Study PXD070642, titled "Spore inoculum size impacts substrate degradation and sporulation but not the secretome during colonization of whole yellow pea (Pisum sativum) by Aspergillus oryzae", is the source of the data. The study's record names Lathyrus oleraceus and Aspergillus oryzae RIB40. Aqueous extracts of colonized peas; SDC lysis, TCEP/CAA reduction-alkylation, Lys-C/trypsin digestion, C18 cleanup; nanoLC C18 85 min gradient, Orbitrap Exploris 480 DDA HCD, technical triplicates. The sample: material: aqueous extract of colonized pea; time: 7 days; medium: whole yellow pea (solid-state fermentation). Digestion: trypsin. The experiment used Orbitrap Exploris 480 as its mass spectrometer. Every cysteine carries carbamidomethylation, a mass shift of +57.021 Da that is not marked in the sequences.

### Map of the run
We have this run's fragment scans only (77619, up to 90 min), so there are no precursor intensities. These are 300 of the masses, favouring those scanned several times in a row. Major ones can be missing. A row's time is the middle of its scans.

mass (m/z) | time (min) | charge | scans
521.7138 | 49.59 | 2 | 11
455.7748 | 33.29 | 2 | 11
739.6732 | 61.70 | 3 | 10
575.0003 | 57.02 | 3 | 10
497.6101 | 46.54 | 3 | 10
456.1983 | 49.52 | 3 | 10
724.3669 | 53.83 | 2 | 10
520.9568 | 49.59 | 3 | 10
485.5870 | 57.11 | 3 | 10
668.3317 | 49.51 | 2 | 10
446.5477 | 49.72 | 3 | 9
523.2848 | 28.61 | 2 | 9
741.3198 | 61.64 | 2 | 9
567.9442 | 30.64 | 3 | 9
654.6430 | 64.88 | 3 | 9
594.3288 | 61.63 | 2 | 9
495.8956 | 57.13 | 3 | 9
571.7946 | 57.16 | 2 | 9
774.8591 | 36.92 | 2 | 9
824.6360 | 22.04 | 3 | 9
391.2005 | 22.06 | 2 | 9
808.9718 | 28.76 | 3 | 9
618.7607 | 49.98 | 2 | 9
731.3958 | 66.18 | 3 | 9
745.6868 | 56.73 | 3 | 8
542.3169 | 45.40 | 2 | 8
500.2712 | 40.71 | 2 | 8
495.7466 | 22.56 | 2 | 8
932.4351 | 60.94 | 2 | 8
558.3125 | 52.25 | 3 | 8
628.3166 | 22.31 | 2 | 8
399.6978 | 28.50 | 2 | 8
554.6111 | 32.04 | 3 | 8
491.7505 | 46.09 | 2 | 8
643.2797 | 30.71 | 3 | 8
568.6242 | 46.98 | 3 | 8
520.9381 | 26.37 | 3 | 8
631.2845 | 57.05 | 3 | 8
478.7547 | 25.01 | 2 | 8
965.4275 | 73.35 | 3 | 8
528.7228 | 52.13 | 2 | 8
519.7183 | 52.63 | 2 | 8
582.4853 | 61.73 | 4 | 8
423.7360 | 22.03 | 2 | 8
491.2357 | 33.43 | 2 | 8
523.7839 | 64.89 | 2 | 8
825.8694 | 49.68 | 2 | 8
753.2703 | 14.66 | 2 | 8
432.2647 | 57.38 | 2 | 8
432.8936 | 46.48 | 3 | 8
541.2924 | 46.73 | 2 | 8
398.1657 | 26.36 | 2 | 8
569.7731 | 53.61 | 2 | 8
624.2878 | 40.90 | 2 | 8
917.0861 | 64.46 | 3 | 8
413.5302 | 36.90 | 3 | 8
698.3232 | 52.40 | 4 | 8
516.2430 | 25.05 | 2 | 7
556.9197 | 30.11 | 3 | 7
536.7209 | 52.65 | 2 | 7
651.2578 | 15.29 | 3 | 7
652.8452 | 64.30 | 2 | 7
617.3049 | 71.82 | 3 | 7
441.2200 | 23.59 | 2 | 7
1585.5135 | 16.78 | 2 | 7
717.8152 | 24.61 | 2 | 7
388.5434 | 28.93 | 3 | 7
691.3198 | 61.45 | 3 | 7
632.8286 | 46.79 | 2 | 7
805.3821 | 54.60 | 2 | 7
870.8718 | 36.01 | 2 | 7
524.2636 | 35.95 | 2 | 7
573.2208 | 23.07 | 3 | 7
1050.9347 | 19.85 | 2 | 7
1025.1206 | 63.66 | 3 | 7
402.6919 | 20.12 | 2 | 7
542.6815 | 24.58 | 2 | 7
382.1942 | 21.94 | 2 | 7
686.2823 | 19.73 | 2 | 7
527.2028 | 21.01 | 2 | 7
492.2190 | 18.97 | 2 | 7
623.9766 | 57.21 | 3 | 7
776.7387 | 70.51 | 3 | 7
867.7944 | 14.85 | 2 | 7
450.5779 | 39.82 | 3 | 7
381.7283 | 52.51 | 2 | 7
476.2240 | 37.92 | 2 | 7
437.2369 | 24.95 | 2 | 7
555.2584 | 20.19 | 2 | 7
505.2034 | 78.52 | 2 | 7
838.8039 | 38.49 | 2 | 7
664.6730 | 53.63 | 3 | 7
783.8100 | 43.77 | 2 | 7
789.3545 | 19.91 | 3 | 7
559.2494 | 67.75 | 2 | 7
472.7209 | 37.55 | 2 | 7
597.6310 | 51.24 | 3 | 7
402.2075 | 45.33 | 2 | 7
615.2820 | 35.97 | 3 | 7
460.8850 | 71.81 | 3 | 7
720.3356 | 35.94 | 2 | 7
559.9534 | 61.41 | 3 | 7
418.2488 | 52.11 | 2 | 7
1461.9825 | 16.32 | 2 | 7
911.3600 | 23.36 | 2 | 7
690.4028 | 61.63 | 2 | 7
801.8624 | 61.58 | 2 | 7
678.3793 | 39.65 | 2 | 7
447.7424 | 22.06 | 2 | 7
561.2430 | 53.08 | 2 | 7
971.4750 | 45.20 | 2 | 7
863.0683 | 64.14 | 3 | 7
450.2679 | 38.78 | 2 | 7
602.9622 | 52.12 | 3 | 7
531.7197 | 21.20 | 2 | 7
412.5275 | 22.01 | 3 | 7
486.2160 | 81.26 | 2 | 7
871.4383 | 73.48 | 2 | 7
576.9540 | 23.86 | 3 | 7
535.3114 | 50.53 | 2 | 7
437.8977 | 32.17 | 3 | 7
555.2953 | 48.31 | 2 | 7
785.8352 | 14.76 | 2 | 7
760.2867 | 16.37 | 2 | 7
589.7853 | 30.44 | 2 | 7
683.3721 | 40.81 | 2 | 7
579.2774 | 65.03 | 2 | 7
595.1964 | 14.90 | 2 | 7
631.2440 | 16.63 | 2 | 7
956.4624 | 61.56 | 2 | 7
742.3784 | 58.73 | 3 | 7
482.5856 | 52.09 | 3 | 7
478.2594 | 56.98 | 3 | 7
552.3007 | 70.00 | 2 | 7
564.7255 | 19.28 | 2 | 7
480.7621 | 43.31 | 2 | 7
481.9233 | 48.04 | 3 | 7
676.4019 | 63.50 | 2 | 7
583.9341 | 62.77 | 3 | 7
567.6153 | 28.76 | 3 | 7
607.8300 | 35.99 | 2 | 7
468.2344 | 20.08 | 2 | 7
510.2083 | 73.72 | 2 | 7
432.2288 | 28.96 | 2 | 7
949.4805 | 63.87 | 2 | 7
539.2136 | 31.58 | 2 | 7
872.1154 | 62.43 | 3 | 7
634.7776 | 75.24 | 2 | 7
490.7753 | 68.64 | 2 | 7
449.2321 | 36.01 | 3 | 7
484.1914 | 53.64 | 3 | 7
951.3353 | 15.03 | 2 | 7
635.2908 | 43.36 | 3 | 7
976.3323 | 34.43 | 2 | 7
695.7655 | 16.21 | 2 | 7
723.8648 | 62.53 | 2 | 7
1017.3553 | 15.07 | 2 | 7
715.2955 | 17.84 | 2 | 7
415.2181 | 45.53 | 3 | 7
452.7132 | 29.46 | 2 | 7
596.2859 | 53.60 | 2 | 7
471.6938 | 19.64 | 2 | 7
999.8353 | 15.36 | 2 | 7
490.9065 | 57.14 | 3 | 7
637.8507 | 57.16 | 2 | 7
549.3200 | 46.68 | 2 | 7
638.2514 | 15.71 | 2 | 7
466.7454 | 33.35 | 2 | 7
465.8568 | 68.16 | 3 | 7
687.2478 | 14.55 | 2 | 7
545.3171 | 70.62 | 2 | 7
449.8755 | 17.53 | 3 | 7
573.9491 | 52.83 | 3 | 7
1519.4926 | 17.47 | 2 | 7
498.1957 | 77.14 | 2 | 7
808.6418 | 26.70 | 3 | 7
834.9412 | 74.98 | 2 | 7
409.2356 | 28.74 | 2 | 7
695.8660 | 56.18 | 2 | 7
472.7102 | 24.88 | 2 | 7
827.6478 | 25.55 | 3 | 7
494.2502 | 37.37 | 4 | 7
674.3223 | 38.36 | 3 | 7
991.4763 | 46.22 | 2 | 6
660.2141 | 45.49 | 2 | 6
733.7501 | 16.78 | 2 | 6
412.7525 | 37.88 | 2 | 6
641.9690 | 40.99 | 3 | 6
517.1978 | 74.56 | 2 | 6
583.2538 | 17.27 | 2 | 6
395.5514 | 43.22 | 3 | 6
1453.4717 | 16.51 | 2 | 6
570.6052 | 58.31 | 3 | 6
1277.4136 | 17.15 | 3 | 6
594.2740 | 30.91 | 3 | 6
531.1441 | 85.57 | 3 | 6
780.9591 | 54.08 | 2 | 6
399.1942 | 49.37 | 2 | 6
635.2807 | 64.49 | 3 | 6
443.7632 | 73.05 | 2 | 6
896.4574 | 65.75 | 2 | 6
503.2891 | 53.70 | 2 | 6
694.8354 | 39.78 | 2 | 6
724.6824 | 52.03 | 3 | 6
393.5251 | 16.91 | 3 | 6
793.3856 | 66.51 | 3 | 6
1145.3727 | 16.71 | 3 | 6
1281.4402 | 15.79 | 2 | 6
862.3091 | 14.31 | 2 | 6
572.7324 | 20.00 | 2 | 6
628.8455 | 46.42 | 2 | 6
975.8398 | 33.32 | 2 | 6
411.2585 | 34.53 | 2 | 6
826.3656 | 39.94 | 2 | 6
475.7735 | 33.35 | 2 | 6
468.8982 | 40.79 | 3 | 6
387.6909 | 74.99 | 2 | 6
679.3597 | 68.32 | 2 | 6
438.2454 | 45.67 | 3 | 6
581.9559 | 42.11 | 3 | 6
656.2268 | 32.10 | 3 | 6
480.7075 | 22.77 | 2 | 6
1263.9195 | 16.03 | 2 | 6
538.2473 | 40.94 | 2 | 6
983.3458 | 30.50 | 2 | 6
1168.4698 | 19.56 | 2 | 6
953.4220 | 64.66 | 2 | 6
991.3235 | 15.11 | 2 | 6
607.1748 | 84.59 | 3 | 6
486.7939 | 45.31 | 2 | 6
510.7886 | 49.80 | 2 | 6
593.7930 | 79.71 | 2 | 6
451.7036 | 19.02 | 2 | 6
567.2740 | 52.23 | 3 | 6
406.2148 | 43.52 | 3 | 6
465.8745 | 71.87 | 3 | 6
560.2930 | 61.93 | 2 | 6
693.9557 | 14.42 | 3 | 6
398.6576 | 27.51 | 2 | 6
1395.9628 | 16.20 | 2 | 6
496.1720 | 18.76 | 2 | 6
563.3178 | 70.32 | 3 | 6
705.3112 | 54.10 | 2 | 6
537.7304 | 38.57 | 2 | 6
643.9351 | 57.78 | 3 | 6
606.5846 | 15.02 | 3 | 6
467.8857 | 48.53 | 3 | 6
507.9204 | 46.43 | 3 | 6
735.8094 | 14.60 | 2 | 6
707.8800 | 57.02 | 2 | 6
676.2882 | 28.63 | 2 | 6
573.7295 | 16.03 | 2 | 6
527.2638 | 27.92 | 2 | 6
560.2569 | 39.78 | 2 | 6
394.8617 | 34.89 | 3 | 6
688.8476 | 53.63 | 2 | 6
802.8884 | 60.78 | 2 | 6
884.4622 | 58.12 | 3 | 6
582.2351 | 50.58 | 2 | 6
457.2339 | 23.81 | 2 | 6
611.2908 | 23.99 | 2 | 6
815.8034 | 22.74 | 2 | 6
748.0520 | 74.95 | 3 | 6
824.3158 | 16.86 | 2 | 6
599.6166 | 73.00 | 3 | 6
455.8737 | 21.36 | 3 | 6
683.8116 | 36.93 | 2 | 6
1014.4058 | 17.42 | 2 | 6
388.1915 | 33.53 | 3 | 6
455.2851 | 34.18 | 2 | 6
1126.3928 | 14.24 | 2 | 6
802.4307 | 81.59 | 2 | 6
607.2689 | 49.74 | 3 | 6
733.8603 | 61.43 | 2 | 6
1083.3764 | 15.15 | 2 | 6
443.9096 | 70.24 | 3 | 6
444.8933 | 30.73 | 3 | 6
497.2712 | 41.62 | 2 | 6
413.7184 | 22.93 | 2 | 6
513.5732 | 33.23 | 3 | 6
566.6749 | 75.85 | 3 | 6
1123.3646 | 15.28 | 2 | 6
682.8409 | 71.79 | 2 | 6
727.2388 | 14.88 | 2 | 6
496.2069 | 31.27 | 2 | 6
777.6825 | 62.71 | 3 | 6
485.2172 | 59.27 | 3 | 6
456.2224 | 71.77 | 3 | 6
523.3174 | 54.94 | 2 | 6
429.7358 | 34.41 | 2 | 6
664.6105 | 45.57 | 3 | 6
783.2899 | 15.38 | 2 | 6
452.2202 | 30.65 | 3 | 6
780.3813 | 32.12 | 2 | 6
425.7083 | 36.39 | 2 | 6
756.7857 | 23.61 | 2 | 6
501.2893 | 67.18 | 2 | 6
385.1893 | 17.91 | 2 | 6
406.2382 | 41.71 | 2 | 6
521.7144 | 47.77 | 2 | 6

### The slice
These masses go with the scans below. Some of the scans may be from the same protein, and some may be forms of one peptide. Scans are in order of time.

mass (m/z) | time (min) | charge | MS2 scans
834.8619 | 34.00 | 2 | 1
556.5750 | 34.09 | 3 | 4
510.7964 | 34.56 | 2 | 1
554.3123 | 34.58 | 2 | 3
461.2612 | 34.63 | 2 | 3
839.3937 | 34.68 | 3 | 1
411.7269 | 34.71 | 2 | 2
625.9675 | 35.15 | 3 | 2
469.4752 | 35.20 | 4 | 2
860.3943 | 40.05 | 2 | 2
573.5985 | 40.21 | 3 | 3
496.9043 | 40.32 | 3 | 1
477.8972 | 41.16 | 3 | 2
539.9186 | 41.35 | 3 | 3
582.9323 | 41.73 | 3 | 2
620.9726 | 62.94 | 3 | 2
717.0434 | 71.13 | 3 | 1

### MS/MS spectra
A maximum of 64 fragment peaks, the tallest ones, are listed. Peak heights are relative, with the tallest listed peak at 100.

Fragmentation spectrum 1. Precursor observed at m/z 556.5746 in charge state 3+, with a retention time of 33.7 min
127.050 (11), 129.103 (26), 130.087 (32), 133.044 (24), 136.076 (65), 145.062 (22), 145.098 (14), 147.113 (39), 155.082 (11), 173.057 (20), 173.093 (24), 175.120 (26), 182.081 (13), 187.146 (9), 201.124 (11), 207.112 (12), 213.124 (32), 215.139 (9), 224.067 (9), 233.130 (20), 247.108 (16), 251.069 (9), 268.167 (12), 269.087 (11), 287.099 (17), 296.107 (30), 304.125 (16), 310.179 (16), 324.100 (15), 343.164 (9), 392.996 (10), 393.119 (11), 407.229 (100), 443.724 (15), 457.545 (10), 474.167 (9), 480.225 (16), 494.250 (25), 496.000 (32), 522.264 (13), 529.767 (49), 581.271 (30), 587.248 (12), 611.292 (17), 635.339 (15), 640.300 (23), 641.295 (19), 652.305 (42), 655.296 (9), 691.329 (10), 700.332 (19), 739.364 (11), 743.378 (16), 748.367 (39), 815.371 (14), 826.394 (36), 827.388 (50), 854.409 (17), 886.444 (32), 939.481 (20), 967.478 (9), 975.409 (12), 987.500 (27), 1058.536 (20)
Best match: DGNCYATGGHLDPYK 0.99
What each peak is:
m/z 147.11: y1
m/z 310.18: y2
m/z 407.23: y3
m/z 522.26: y4
m/z 635.34: y5
m/z 886.44: y8
m/z 443.72: y8 2+
m/z 987.50: y9
m/z 494.25: y9 2+
m/z 1058.54: y10
m/z 529.77: y10 2+
m/z 611.29: y11 2+
m/z 173.06: b2
m/z 287.10: b3
m/z 129.10: y1-H2O
m/z 130.09: y1-NH3
m/z 269.09: b3-H2O
m/z 145.06: a2
m/z 133.04: C(cam) immonium
m/z 136.08: Y immonium

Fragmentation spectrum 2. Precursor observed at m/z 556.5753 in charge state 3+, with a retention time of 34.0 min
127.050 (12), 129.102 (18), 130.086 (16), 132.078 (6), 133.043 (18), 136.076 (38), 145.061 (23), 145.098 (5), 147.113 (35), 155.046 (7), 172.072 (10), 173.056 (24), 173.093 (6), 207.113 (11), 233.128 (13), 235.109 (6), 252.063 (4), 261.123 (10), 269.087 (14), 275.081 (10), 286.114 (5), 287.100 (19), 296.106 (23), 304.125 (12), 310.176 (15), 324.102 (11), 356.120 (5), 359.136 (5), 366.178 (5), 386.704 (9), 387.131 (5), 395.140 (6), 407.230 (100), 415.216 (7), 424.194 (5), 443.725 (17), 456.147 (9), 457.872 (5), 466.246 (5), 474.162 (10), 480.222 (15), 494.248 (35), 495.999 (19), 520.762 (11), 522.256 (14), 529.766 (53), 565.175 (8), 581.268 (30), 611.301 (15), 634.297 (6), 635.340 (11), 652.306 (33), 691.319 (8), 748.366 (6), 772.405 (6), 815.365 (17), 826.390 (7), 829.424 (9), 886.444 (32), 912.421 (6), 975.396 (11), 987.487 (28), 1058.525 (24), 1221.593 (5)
The same precursor as scan 1 and at about the same time. Recurring here: that scan's y5, y8, y8 2+, y9, y9 2+, y10, y10 2+ and y11 2+.
Best match: DGNCYATGGHLDPYK 0.99
What each peak is:
m/z 147.11: y1
m/z 310.18: y2
m/z 407.23: y3
m/z 522.26: y4
m/z 635.34: y5
m/z 772.41: y6
m/z 386.70: y6 2+
m/z 829.42: y7
m/z 415.22: y7 2+
m/z 886.44: y8
m/z 443.73: y8 2+
m/z 987.49: y9
m/z 494.25: y9 2+
m/z 1058.53: y10
m/z 529.77: y10 2+
m/z 1221.59: y11
m/z 611.30: y11 2+
m/z 691.32: y12 2+
m/z 173.06: b2
m/z 287.10: b3
m/z 129.10: y1-H2O
m/z 130.09: y1-NH3
m/z 520.76: y10-H2O 2+
m/z 155.05: b2-H2O
m/z 269.09: b3-H2O
m/z 145.06: a2
m/z 145.10: internal-AT-CO
m/z 172.07: internal-GN
m/z 173.09: internal-AT
m/z 207.11: internal-YA-CO
m/z 233.13: internal-PY-CO
m/z 235.11: internal-YA
m/z 261.12: internal-PY
m/z 275.08: internal-NC
m/z 296.11: internal-CY-CO
m/z 324.10: internal-CY
m/z 366.18: internal-HLD
m/z 395.14: internal-CYA
m/z 133.04: C(cam) immonium
m/z 136.08: Y immonium

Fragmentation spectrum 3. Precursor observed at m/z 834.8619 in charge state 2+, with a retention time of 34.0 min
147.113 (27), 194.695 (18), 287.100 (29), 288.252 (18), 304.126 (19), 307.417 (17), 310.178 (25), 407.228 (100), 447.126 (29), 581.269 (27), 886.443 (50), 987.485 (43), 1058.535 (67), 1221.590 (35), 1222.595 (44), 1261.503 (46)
Best match: DGNCYATGGHLDPYK isolated at M+1 0.99
What each peak is:
m/z 147.11: y1
m/z 310.18: y2
m/z 407.23: y3
m/z 886.44: y8
m/z 987.49: y9
m/z 1058.54: y10
m/z 1221.59: y11
m/z 287.10: b3
m/z 447.13: b4
m/z 1261.50: b12
m/z 1222.60: y11 M+1

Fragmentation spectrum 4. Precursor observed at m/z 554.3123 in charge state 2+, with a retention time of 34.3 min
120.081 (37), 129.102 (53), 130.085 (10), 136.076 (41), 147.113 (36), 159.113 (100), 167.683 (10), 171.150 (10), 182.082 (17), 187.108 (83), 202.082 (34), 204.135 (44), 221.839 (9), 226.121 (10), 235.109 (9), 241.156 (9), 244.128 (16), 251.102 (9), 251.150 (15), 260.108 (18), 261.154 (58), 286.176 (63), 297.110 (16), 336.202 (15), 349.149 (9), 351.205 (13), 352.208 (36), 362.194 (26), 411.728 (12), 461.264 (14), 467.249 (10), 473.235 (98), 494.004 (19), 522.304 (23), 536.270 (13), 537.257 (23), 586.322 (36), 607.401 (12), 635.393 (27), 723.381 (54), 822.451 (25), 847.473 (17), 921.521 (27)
Best match: SVVVHLPDNK 0.99
What each peak is:
m/z 147.11: y1
m/z 261.15: y2
m/z 473.24: y4
m/z 586.32: y5
m/z 723.38: y6
m/z 362.19: y6 2+
m/z 822.45: y7
m/z 411.73: y7 2+
m/z 921.52: y8
m/z 461.26: y8 2+
m/z 187.11: b2
m/z 286.18: b3
m/z 522.30: b5
m/z 635.39: b6
m/z 847.47: b8
m/z 129.10: y1-H2O
m/z 130.09: y1-NH3
m/z 244.13: y2-NH3
m/z 159.11: a2
m/z 251.15: internal-HL
m/z 336.20: internal-VVH

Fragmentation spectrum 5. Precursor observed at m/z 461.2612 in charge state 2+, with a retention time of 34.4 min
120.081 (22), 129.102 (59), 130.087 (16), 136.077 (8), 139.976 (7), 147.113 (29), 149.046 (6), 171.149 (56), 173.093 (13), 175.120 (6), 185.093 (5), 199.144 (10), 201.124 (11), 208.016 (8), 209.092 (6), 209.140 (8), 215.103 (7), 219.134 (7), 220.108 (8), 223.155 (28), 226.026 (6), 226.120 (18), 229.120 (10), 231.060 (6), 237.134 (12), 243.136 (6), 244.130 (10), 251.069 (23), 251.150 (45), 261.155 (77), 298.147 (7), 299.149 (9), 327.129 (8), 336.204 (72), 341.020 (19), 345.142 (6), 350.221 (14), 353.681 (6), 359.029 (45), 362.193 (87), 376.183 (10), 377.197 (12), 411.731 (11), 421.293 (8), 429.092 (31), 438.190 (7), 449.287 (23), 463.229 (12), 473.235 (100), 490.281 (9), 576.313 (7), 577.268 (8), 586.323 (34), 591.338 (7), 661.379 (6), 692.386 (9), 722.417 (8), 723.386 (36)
Against scan 4, this peptide measures about 186.10 Da lighter. Recurring here: scan 4's y1, y2, y4, y5, y6, y6 2+ and y7 2+. Shifted by that mass: that scan's b5 to 336.20 (b3 here), b6 to 449.29 (b4 here), b8 to 661.38 (b6 here).
Best match: VVHLPDNK 0.99
What each peak is:
m/z 147.11: y1
m/z 261.16: y2
m/z 376.18: y3
m/z 473.24: y4
m/z 586.32: y5
m/z 723.39: y6
m/z 362.19: y6 2+
m/z 411.73: y7 2+
m/z 199.14: b2
m/z 336.20: b3
m/z 449.29: b4
m/z 661.38: b6
m/z 129.10: y1-H2O
m/z 130.09: y1-NH3
m/z 244.13: y2-NH3
m/z 353.68: y6-NH3 2+
m/z 171.15: a2
m/z 421.29: a4
m/z 209.14: internal-VH-CO
m/z 223.16: internal-HL-CO
m/z 237.13: internal-VH
m/z 251.15: internal-HL
m/z 327.13: internal-PDN
m/z 350.22: internal-VHL
m/z 463.23: internal-HLPD

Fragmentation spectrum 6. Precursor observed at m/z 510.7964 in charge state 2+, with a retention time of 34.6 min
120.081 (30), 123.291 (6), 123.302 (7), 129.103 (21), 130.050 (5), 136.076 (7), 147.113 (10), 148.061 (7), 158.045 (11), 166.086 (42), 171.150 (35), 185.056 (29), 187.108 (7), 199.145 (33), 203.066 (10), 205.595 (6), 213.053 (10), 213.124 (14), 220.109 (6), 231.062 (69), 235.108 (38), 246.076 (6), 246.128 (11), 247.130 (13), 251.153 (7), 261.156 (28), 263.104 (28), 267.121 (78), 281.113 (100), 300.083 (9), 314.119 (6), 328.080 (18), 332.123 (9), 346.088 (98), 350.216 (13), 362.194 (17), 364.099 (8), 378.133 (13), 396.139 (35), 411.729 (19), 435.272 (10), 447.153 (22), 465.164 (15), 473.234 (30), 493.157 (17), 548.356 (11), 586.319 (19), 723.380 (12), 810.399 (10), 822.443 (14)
Compared with scan 4, the neutral mass is about 87.03 Da lighter. The peaks in common include scan 4's y1, y2, y4, y5, y6, y6 2+, y7 and y7 2+. Moved by the same mass: scan 4's b3 to 199.15 (b2 here), b5 to 435.27 (b4 here), b6 to 548.36 (b5 here).
Best match: VVVHLPDNK 0.99
What each peak is:
m/z 147.11: y1
m/z 261.16: y2
m/z 473.23: y4
m/z 586.32: y5
m/z 723.38: y6
m/z 362.19: y6 2+
m/z 822.44: y7
m/z 411.73: y7 2+
m/z 199.15: b2
m/z 435.27: b4
m/z 548.36: b5
m/z 129.10: y1-H2O
m/z 171.15: a2

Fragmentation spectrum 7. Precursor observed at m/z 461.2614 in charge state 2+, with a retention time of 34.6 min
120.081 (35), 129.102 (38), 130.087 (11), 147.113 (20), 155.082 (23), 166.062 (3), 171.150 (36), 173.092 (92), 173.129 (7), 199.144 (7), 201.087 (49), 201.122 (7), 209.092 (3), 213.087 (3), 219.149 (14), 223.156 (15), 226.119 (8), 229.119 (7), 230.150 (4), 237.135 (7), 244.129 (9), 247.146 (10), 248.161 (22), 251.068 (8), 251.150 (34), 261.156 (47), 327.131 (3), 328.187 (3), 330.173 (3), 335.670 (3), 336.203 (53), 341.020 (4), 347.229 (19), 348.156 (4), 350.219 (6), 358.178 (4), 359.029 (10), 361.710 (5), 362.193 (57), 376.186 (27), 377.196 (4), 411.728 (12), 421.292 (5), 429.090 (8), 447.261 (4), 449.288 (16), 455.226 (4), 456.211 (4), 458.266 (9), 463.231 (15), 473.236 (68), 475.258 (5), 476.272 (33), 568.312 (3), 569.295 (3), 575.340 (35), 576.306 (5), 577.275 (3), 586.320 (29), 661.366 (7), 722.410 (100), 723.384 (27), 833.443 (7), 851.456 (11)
Same precursor as scan 5 and at about the same time. Recurring here: scan 5's y1, y2, y3, y4, y5, y6, y6 2+ and y7 2+.
Best match: VVHLPDNK 0.99
What each peak is:
m/z 147.11: y1
m/z 261.16: y2
m/z 376.19: y3
m/z 473.24: y4
m/z 586.32: y5
m/z 723.38: y6
m/z 362.19: y6 2+
m/z 411.73: y7 2+
m/z 199.14: b2
m/z 336.20: b3
m/z 449.29: b4
m/z 661.37: b6
m/z 129.10: y1-H2O
m/z 130.09: y1-NH3
m/z 244.13: y2-NH3
m/z 455.23: y4-H2O
m/z 456.21: y4-NH3
m/z 568.31: y5-H2O
m/z 569.30: y5-NH3
m/z 171.15: a2
m/z 421.29: a4
m/z 327.13: internal-PDN
m/z 350.22: internal-VHL
m/z 463.23: internal-HLPD

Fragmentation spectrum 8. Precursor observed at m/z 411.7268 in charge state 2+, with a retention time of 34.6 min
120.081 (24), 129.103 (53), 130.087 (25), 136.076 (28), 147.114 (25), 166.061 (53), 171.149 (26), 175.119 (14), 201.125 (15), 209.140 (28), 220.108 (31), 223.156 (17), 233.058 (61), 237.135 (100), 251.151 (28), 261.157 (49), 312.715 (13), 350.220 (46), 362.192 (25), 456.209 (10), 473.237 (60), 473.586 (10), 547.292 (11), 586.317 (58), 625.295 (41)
Relative to scan 5, the neutral mass is about 99.07 Da lighter. Recurring here: scan 5's y1, y2, y4, y5 and y6 2+. Moved by the same mass: that scan's b3 to 237.14 (b2 here), b4 to 350.22 (b3 here).
Best match: VHLPDNK 0.99
What each peak is:
m/z 147.11: y1
m/z 261.16: y2
m/z 473.24: y4
m/z 586.32: y5
m/z 362.19: y6 2+
m/z 237.14: b2
m/z 350.22: b3
m/z 129.10: y1-H2O
m/z 130.09: y1-NH3
m/z 456.21: y4-NH3
m/z 209.14: a2
m/z 223.16: internal-HL-CO
m/z 251.15: internal-HL

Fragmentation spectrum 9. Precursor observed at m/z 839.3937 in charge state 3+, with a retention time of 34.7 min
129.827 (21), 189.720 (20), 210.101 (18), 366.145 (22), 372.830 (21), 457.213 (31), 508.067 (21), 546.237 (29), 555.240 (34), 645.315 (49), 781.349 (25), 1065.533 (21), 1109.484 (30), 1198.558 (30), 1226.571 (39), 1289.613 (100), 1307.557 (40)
Best match: RGDQPPCNTTVPQTCQVGDISGK isolated at M+1 0.60
What each peak is:
m/z 1289.61: y12
m/z 645.32: y12 2+
m/z 457.21: b4
m/z 1226.57: b11
m/z 1109.48: b10-H2O
m/z 555.24: b10-H2O 2+
m/z 1198.56: a11

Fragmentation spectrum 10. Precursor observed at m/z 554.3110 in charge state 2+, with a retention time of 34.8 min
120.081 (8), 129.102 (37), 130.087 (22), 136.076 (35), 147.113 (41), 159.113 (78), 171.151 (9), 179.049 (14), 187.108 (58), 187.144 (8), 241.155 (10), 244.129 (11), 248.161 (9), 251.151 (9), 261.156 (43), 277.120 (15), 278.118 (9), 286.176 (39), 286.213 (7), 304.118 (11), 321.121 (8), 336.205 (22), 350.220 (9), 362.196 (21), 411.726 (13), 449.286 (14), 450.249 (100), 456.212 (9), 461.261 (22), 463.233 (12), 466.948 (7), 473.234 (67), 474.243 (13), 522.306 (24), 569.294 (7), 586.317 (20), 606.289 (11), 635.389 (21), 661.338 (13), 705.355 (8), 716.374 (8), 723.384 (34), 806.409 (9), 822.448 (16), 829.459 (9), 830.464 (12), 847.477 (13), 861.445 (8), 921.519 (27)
Same precursor as scan 4 and at about the same time. Recurring here: scan 4's y4, y5, y6, y6 2+, y7, y7 2+, y8 and y8 2+.
Best match: SVVVHLPDNK 0.99
What each peak is:
m/z 147.11: y1
m/z 261.16: y2
m/z 473.23: y4
m/z 586.32: y5
m/z 723.38: y6
m/z 362.20: y6 2+
m/z 822.45: y7
m/z 411.73: y7 2+
m/z 921.52: y8
m/z 461.26: y8 2+
m/z 187.11: b2
m/z 286.18: b3
m/z 522.31: b5
m/z 635.39: b6
m/z 847.48: b8
m/z 129.10: y1-H2O
m/z 130.09: y1-NH3
m/z 244.13: y2-NH3
m/z 456.21: y4-NH3
m/z 569.29: y5-NH3
m/z 829.46: b8-H2O
m/z 159.11: a2
m/z 251.15: internal-HL
m/z 336.21: internal-VVH
m/z 350.22: internal-VHL
m/z 449.29: internal-VVHL
m/z 463.23: internal-HLPD

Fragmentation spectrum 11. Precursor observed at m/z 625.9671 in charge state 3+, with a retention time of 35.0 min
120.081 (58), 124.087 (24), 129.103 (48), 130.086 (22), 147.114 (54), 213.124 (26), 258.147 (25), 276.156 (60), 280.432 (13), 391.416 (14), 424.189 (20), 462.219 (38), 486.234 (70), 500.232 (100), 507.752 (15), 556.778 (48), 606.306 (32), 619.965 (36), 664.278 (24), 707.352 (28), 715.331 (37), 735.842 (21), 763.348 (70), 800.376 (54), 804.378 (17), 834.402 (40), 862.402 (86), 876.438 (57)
Best match: RINCGNFHLVSDGEEK isolated at M+1 0.99
What each peak is:
m/z 147.11: y1
m/z 276.16: y2
m/z 462.22: y4
m/z 664.28: y6
m/z 763.35: y7
m/z 876.44: y8
m/z 715.33: b6
m/z 862.40: b7
m/z 500.23: b8 2+
m/z 556.78: b9 2+
m/z 606.31: b10 2+
m/z 707.35: b12 2+
m/z 735.84: b13 2+
m/z 800.38: b14 2+
m/z 129.10: y1-H2O
m/z 130.09: y1-NH3
m/z 258.15: y2-H2O
m/z 834.40: a7
m/z 619.97: precursor-NH3 3+
m/z 120.08: F immonium

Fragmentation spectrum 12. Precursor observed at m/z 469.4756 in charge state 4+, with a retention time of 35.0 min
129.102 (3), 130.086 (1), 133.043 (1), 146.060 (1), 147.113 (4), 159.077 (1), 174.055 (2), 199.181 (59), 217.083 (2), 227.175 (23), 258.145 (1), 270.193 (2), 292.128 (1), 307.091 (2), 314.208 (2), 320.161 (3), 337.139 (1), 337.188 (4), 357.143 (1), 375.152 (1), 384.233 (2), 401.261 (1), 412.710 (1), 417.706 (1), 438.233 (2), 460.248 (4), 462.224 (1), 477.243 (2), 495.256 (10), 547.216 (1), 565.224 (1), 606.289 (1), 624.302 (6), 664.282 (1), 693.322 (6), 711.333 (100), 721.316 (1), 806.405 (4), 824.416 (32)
Best match: RINCGNFHLVSDGEEK 0.90
What each peak is:
m/z 147.11: y1
m/z 462.22: y4
m/z 664.28: y6
m/z 270.19: b2
m/z 384.23: b3
m/z 129.10: y1-H2O
m/z 130.09: y1-NH3
m/z 258.15: y2-H2O
m/z 133.04: C(cam) immonium

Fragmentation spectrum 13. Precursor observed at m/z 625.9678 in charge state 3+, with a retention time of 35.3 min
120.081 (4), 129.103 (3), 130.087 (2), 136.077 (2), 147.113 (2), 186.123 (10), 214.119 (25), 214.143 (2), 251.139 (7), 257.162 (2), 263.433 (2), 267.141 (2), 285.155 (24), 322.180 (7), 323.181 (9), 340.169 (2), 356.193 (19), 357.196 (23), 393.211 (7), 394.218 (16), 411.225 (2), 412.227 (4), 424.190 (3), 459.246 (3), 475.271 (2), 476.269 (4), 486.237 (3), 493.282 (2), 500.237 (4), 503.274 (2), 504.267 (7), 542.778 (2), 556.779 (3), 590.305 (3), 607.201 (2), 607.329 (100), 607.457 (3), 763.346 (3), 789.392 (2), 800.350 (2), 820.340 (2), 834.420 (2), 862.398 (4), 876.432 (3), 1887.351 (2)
Best match: RINCGNFHLVSDGEEK isolated at M+1 0.85
What each peak is:
m/z 147.11: y1
m/z 763.35: y7
m/z 876.43: y8
m/z 862.40: b7
m/z 500.24: b8 2+
m/z 556.78: b9 2+
m/z 129.10: y1-H2O
m/z 130.09: y1-NH3
m/z 120.08: F immonium

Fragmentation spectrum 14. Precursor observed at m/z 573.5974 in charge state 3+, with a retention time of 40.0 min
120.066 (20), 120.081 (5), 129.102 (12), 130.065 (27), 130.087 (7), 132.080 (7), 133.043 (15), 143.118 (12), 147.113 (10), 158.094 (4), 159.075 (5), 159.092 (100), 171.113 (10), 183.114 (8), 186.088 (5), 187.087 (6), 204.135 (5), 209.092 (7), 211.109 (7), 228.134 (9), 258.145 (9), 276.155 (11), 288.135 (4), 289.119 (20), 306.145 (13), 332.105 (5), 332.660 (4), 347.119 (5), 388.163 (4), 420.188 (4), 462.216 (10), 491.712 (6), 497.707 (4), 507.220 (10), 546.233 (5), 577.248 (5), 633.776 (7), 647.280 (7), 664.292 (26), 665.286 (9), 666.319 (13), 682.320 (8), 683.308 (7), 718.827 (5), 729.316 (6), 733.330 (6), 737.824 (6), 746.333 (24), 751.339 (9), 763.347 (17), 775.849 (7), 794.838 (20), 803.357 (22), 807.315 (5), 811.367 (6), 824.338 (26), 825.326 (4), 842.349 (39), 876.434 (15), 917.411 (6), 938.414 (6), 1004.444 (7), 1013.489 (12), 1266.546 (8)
Relative to scan 12, this peptide measures about 156.10 Da lighter. Recurring here: scan 12's y1, y4 and y6. Shifted by that mass: that scan's b3 to 228.13 (b2 here).
Best match: INCGNFHLVSDGEEK 0.99
What each peak is:
m/z 147.11: y1
m/z 276.16: y2
m/z 462.22: y4
m/z 577.25: y5
m/z 664.29: y6
m/z 763.35: y7
m/z 876.43: y8
m/z 1013.49: y9
m/z 666.32: y12 2+
m/z 746.33: y13 2+
m/z 803.36: y14 2+
m/z 228.13: b2
m/z 388.16: b3
m/z 129.10: y1-H2O
m/z 130.09: y1-NH3
m/z 258.15: y2-H2O
m/z 737.82: y13-NH3 2+
m/z 794.84: y14-NH3 2+
m/z 211.11: b2-NH3
m/z 938.41: b8-H2O
m/z 332.11: internal-NCG
m/z 120.08: F immonium
m/z 133.04: C(cam) immonium

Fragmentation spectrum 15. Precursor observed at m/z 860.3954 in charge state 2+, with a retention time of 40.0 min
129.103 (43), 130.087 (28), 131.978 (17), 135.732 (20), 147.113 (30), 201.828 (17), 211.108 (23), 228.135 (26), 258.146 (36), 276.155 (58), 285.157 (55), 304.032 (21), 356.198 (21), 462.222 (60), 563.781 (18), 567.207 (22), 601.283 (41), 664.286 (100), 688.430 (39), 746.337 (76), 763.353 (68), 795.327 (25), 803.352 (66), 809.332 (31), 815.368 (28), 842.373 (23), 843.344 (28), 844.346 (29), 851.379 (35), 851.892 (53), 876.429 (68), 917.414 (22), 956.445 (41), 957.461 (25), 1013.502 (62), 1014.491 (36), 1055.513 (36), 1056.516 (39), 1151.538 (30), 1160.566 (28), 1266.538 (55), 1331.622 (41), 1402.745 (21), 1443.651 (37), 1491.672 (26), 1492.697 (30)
Best match: INCGNFHLVSDGEEK isolated at M+1 0.99
What each peak is:
m/z 147.11: y1
m/z 276.16: y2
m/z 462.22: y4
m/z 664.29: y6
m/z 763.35: y7
m/z 876.43: y8
m/z 1013.50: y9
m/z 1160.57: y10
m/z 1331.62: y12
m/z 1491.67: y13
m/z 746.34: y13 2+
m/z 803.35: y14 2+
m/z 228.14: b2
m/z 843.34: b7
m/z 956.45: b8
m/z 1055.51: b9
m/z 1443.65: b13
m/z 129.10: y1-H2O
m/z 130.09: y1-NH3
m/z 258.15: y2-H2O
m/z 211.11: b2-NH3
m/z 815.37: a7
m/z 851.38: precursor-NH3 2+
m/z 844.35: b7 M+1
m/z 1056.52: b9 M+1

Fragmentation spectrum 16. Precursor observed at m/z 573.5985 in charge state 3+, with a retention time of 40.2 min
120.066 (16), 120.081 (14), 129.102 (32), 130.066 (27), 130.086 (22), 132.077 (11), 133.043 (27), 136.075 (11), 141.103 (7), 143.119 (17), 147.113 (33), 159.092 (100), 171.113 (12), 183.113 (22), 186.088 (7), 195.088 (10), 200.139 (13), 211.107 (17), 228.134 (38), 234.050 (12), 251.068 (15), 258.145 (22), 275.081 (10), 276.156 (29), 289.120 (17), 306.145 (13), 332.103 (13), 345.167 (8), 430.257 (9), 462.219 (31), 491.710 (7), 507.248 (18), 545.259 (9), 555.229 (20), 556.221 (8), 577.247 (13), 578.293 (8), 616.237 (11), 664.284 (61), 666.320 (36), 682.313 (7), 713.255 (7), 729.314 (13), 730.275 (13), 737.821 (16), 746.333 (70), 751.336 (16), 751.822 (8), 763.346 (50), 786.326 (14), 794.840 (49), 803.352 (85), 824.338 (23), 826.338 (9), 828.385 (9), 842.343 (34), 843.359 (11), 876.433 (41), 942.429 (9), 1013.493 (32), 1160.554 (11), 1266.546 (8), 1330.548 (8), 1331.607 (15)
Same precursor as scan 14 and at about the same time. The peaks in common include that scan's y5, y6, y7, y8, y9, y12 2+, y13 2+ and y14 2+.
Best match: INCGNFHLVSDGEEK 0.99
What each peak is:
m/z 147.11: y1
m/z 276.16: y2
m/z 462.22: y4
m/z 577.25: y5
m/z 664.28: y6
m/z 763.35: y7
m/z 876.43: y8
m/z 1013.49: y9
m/z 507.25: y9 2+
m/z 1160.55: y10
m/z 666.32: y12 2+
m/z 746.33: y13 2+
m/z 803.35: y14 2+
m/z 228.13: b2
m/z 843.36: b7
m/z 129.10: y1-H2O
m/z 130.09: y1-NH3
m/z 258.15: y2-H2O
m/z 130.07: y2-NH3 2+
m/z 737.82: y13-NH3 2+
m/z 794.84: y14-NH3 2+
m/z 211.11: b2-NH3
m/z 826.34: b7-NH3
m/z 200.14: a2
m/z 275.08: internal-NC
m/z 332.10: internal-NCG
m/z 120.08: F immonium
m/z 133.04: C(cam) immonium

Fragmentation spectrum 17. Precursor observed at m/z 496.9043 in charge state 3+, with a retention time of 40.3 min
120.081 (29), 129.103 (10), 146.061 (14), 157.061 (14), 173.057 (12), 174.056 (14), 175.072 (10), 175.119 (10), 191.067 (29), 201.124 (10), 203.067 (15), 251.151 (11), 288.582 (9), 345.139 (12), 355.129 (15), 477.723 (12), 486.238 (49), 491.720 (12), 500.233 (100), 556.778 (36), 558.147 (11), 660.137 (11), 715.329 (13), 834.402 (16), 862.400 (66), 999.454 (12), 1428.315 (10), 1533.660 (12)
Best match: RINCGNFHLVSDG 0.90
What each peak is:
m/z 191.07: y2
m/z 715.33: b6
m/z 862.40: b7
m/z 999.45: b8
m/z 500.23: b8 2+
m/z 556.78: b9 2+
m/z 173.06: y2-H2O
m/z 491.72: b8-NH3 2+
m/z 834.40: a7
m/z 175.07: internal-SD-CO
m/z 203.07: internal-SD
m/z 251.15: internal-HL
m/z 120.08: F immonium

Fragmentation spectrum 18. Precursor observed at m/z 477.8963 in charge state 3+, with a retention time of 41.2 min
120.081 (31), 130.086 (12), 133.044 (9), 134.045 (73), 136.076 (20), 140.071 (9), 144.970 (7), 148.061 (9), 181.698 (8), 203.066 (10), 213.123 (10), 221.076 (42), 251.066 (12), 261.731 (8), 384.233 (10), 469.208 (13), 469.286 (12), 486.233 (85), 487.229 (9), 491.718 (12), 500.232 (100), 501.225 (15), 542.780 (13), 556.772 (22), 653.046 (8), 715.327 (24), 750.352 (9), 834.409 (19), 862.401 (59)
Against scan 17, this peptide measures about 57.02 Da lighter. Recurring here: scan 17's b6, b7, b8 2+ and b9 2+. Shifted by that mass: that scan's y2 to 134.05 (y1 here).
Best match: RINCGNFHLVSD 0.99
What each peak is:
m/z 134.05: y1
m/z 221.08: y2
m/z 384.23: b3
m/z 715.33: b6
m/z 862.40: b7
m/z 500.23: b8 2+
m/z 556.77: b9 2+
m/z 203.07: y2-H2O
m/z 491.72: b8-NH3 2+
m/z 120.08: F immonium
m/z 133.04: C(cam) immonium

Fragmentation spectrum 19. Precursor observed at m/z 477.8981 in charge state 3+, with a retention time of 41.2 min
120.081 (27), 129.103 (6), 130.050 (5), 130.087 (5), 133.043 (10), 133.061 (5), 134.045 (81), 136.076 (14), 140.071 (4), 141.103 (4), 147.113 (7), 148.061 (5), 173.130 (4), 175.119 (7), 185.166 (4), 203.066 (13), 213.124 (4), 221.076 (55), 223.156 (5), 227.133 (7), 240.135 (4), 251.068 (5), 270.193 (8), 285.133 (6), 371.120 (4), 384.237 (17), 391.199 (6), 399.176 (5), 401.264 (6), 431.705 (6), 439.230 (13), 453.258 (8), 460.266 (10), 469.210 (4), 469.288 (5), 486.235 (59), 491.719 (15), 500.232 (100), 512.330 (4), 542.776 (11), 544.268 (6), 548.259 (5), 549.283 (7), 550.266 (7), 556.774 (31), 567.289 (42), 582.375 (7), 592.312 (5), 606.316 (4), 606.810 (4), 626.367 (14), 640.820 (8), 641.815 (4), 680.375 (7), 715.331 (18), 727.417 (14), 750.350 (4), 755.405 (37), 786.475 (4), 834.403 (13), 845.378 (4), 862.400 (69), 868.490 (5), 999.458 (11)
The same precursor as scan 18 and at about the same time. The peaks in common include scan 18's b3, b6, b7, b8 2+, b9 2+, y1 and y2.
Best match: RINCGNFHLVSD 0.99
What each peak is:
m/z 134.05: y1
m/z 221.08: y2
m/z 270.19: b2
m/z 384.24: b3
m/z 544.27: b4
m/z 715.33: b6
m/z 862.40: b7
m/z 431.71: b7 2+
m/z 999.46: b8
m/z 500.23: b8 2+
m/z 556.77: b9 2+
m/z 606.32: b10 2+
m/z 203.07: y2-H2O
m/z 845.38: b7-NH3
m/z 491.72: b8-NH3 2+
m/z 548.26: b9-NH3 2+
m/z 640.82: b11-H2O 2+
m/z 834.40: a7
m/z 285.13: internal-FH
m/z 399.18: internal-NFH
m/z 120.08: F immonium
m/z 133.04: C(cam) immonium

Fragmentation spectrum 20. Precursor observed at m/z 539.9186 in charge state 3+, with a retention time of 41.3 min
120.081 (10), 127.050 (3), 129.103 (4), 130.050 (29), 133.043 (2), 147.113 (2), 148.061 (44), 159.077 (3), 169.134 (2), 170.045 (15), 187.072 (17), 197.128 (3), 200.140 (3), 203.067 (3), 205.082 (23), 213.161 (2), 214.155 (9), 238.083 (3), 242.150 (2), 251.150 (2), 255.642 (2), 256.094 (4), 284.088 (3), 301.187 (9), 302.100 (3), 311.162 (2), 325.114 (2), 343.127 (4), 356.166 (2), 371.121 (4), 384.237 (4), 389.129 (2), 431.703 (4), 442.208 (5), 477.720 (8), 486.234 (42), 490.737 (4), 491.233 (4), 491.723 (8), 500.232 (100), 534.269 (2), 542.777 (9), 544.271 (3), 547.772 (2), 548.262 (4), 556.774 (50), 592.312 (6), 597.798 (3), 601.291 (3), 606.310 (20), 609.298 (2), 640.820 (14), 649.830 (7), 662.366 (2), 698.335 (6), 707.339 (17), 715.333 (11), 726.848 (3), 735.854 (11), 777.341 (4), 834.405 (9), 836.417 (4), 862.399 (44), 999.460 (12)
Compared with scan 17, this peptide measures about 129.04 Da heavier. Recurring here: that scan's b6, b7, b8, b8 2+ and b9 2+.
Best match: RINCGNFHLVSDGE 0.99
What each peak is:
m/z 148.06: y1
m/z 205.08: y2
m/z 384.24: b3
m/z 544.27: b4
m/z 601.29: b5
m/z 715.33: b6
m/z 862.40: b7
m/z 431.70: b7 2+
m/z 999.46: b8
m/z 500.23: b8 2+
m/z 556.77: b9 2+
m/z 606.31: b10 2+
m/z 649.83: b11 2+
m/z 707.34: b12 2+
m/z 735.85: b13 2+
m/z 130.05: y1-H2O
m/z 187.07: y2-H2O
m/z 302.10: y3-H2O
m/z 389.13: y4-H2O
m/z 491.23: b8-H2O 2+
m/z 491.72: b8-NH3 2+
m/z 547.77: b9-H2O 2+
m/z 548.26: b9-NH3 2+
m/z 597.80: b10-NH3 2+
m/z 640.82: b11-H2O 2+
m/z 698.34: b12-H2O 2+
m/z 726.85: b13-H2O 2+
m/z 834.41: a7
m/z 203.07: internal-SD
m/z 213.16: internal-LV
m/z 251.15: internal-HL
m/z 120.08: F immonium
m/z 133.04: C(cam) immonium

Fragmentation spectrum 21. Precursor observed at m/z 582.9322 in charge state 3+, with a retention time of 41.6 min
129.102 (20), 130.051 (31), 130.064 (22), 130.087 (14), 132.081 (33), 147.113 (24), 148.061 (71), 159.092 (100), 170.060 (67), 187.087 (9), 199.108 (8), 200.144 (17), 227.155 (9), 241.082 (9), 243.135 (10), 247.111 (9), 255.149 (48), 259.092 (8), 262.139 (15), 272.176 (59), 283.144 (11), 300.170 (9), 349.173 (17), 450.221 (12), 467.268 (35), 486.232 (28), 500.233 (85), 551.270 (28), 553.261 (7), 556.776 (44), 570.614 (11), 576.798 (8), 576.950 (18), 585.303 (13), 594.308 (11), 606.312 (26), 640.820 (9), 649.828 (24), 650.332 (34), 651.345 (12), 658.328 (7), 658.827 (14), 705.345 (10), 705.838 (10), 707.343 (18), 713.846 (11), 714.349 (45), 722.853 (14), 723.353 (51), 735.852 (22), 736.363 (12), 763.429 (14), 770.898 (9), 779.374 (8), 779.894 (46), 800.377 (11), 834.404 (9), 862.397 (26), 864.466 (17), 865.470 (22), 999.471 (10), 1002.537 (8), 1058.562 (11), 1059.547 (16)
Against scan 20, the neutral mass is about 129.04 Da heavier. The peaks in common include scan 20's b8, b8 2+, b9 2+, b10 2+, b11 2+, b12 2+, b13 2+ and y1.
Best match: RINCGNFHLVSDGEE 0.99
What each peak is:
m/z 148.06: y1
m/z 862.40: b7
m/z 999.47: b8
m/z 500.23: b8 2+
m/z 556.78: b9 2+
m/z 606.31: b10 2+
m/z 649.83: b11 2+
m/z 707.34: b12 2+
m/z 735.85: b13 2+
m/z 800.38: b14 2+
m/z 130.05: y1-H2O
m/z 259.09: y2-H2O
m/z 640.82: b11-H2O 2+
m/z 834.40: a7
m/z 650.33: b11 2+ M+1

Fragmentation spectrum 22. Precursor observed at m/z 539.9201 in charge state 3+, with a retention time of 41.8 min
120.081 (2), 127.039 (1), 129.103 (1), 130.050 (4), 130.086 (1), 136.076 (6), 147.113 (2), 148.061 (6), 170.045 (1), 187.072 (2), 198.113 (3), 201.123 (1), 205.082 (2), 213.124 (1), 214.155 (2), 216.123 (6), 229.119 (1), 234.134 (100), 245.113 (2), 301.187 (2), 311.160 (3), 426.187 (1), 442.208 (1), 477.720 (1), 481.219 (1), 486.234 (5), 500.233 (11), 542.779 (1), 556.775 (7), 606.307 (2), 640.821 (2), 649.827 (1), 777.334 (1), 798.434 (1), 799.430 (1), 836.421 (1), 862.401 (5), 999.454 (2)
Same precursor as scan 20 and at about the same time. Shared peaks include scan 20's b7, b8, b8 2+, b9 2+, b10 2+, b11 2+, y1 and y2.
Best match: RINCGNFHLVSDGE 0.99
What each peak is:
m/z 148.06: y1
m/z 205.08: y2
m/z 862.40: b7
m/z 999.45: b8
m/z 500.23: b8 2+
m/z 556.78: b9 2+
m/z 606.31: b10 2+
m/z 649.83: b11 2+
m/z 130.05: y1-H2O
m/z 187.07: y2-H2O
m/z 640.82: b11-H2O 2+
m/z 120.08: F immonium

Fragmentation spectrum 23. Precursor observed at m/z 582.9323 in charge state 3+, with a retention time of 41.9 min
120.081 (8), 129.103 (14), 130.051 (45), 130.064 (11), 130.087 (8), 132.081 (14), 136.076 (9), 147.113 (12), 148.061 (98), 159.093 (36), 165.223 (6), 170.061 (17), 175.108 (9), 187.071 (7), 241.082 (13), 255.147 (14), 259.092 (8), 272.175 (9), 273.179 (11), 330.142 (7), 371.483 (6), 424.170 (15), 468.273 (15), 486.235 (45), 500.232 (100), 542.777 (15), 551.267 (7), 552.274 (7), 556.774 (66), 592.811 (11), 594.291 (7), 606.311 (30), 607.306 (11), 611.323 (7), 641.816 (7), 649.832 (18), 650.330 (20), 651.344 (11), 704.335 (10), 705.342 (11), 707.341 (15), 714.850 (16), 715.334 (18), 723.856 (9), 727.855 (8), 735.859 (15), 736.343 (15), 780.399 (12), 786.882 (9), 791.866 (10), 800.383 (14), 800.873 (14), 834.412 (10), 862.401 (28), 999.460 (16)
Same precursor as scan 21 and at about the same time. The peaks in common include scan 21's b8 2+, b9 2+, b10 2+, b11 2+, b12 2+, b13 2+, b14 2+ and y1.
Best match: RINCGNFHLVSDGEE 0.99
What each peak is:
m/z 148.06: y1
m/z 715.33: b6
m/z 862.40: b7
m/z 999.46: b8
m/z 500.23: b8 2+
m/z 556.77: b9 2+
m/z 606.31: b10 2+
m/z 649.83: b11 2+
m/z 707.34: b12 2+
m/z 735.86: b13 2+
m/z 800.38: b14 2+
m/z 130.05: y1-H2O
m/z 259.09: y2-H2O
m/z 791.87: b14-NH3 2+
m/z 834.41: a7
m/z 187.07: internal-GE
m/z 120.08: F immonium
m/z 650.33: b11 2+ M+1

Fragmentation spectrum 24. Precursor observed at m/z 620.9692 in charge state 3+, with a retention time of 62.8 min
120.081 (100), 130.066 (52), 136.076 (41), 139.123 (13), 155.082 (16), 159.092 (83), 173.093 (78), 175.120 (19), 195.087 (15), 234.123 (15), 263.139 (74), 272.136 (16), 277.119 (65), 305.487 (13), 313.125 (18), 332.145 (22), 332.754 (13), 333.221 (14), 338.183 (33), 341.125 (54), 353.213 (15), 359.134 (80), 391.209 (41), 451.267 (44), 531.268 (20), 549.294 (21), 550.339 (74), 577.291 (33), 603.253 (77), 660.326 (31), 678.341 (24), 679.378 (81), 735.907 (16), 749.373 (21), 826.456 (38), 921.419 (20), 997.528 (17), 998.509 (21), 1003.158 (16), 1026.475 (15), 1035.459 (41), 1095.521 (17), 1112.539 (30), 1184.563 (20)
Best match: HGPVWTADGNFEVLYR 0.99
What each peak is:
m/z 175.12: y1
m/z 338.18: y2
m/z 451.27: y3
m/z 550.34: y4
m/z 679.38: y5
m/z 826.46: y6
m/z 997.53: y8
m/z 1112.54: y9
m/z 195.09: b2
m/z 391.21: b4
m/z 577.29: b5
m/z 678.34: b6
m/z 749.37: b7
m/z 921.42: b9
m/z 1035.46: b10
m/z 1095.52: y9-NH3
m/z 660.33: b6-H2O
m/z 549.29: a5
m/z 155.08: internal-GP
m/z 173.09: internal-TA
m/z 277.12: internal-FE
m/z 120.08: F immonium
m/z 136.08: Y immonium
m/z 159.09: W immonium

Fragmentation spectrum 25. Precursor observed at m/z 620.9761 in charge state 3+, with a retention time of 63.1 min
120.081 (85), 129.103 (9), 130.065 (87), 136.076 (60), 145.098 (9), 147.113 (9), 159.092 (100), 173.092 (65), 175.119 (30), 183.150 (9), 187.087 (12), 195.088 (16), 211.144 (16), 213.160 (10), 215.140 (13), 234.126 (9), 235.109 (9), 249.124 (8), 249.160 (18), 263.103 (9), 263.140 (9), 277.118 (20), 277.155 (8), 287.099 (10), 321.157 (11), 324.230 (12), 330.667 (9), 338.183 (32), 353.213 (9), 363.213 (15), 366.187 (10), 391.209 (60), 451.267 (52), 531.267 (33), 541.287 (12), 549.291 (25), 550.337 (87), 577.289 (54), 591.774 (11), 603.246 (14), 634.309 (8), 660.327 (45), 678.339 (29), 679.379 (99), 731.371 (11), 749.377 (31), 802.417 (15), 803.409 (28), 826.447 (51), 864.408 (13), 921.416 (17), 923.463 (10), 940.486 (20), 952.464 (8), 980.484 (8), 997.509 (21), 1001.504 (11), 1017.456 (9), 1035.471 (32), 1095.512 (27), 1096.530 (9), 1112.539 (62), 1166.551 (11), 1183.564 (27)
The same precursor as scan 24 and at about the same time. Shared peaks include scan 24's y1, y2, y3, y4, y5, y6, y8 and y9.
Best match: HGPVWTADGNFEVLYR 0.90
What each peak is:
m/z 175.12: y1
m/z 338.18: y2
m/z 451.27: y3
m/z 550.34: y4
m/z 679.38: y5
m/z 826.45: y6
m/z 940.49: y7
m/z 997.51: y8
m/z 1112.54: y9
m/z 1183.56: y10
m/z 195.09: b2
m/z 391.21: b4
m/z 577.29: b5
m/z 678.34: b6
m/z 749.38: b7
m/z 864.41: b8
m/z 921.42: b9
m/z 1035.47: b10
m/z 591.77: b11 2+
m/z 321.16: y2-NH3
m/z 923.46: y7-NH3
m/z 980.48: y8-NH3
m/z 1095.51: y9-NH3
m/z 1166.55: y10-NH3
m/z 634.31: y11-NH3 2+
m/z 660.33: b6-H2O
m/z 330.67: b6-H2O 2+
m/z 731.37: b7-H2O
m/z 366.19: b7-H2O 2+
m/z 1017.46: b10-H2O
m/z 363.21: a4
m/z 549.29: a5
m/z 145.10: internal-TA-CO
m/z 173.09: internal-TA
m/z 213.16: internal-VL
m/z 249.12: internal-FE-CO
m/z 249.16: internal-LY-CO
m/z 277.12: internal-FE
m/z 277.16: internal-LY
m/z 287.10: internal-DGN
m/z 120.08: F immonium
m/z 136.08: Y immonium
m/z 159.09: W immonium

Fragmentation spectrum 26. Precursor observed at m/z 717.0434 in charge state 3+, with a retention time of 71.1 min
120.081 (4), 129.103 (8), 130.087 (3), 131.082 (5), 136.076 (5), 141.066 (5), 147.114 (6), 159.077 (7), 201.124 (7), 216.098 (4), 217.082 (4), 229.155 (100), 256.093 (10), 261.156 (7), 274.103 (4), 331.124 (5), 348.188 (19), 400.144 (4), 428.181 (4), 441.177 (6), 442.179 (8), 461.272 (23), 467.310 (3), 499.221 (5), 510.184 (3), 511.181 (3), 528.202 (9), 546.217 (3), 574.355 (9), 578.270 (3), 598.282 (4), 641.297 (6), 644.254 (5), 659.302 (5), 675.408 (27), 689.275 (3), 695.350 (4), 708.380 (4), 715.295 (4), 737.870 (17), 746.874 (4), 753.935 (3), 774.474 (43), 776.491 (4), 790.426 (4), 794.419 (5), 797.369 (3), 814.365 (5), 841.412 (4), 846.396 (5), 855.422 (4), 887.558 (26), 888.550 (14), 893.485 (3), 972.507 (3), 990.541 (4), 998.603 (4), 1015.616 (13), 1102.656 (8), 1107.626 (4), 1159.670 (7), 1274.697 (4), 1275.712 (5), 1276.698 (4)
Best match: no peptide assigned
Several fragments fit a peptide of similar m/z: GTDGSQIVTILSNK, 2+, precursor 716.89. Ions: y1 147.11, b2 159.08, y2 261.16, b3 274.10, b4 331.12, y3 348.19, y4 461.27, b6 546.22, y5 574.36, b7 659.30, y6 675.41, y7 774.47, y8 887.56, y9 1015.62, y11 1159.67, y12 1274.70

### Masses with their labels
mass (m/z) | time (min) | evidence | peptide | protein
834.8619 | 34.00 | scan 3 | DGNCYATGGHLDPYK isolated at M+1 | DNA, SC038 (Q2U2Z5)
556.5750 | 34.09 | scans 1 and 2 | DGNCYATGGHLDPYK | DNA, SC038 (Q2U2Z5)
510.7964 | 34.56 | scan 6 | VVVHLPDNK | DNA, SC038 (Q2U2Z5)
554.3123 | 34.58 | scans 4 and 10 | SVVVHLPDNK | DNA, SC038 (Q2U2Z5)
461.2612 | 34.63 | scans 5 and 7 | VVHLPDNK | DNA, SC038 (Q2U2Z5)
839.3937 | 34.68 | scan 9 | RGDQPPCNTTVPQTCQVGDISGK isolated at M+1 (uncertain) | DNA, SC038 (Q2U2Z5), if the peptide is right
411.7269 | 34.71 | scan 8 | VHLPDNK | DNA, SC038 (Q2U2Z5)
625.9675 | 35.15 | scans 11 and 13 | RINCGNFHLVSDGEEK isolated at M+1 | DNA, SC038 (Q2U2Z5)
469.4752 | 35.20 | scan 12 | RINCGNFHLVSDGEEK | DNA, SC038 (Q2U2Z5)
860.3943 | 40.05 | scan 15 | INCGNFHLVSDGEEK isolated at M+1 | DNA, SC038 (Q2U2Z5)
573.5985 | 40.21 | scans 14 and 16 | INCGNFHLVSDGEEK | DNA, SC038 (Q2U2Z5)
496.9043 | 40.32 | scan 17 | RINCGNFHLVSDG | DNA, SC038 (Q2U2Z5)
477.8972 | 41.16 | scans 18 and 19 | RINCGNFHLVSD | DNA, SC038 (Q2U2Z5)
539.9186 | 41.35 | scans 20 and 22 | RINCGNFHLVSDGE | DNA, SC038 (Q2U2Z5)
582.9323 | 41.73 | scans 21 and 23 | RINCGNFHLVSDGEE | DNA, SC038 (Q2U2Z5)
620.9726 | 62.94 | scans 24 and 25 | HGPVWTADGNFEVLYR | DNA, SC038 (Q2U2Z5)
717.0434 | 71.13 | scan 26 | no label | -

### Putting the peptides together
- Scans 1, 2, 3, 4, 5, 6, 7, 8, 10, 11, 12, 13, 14, 15, 16, 17, 18, 19, 20, 21, 22, 23, 24 and 25: 12 peptides of DNA, SC038 (AO090038000258, Q2U2Z5). These scans cover residues 17-31, 55-70 and 88-113 of its 128 residues. Scan 9 may belong here too.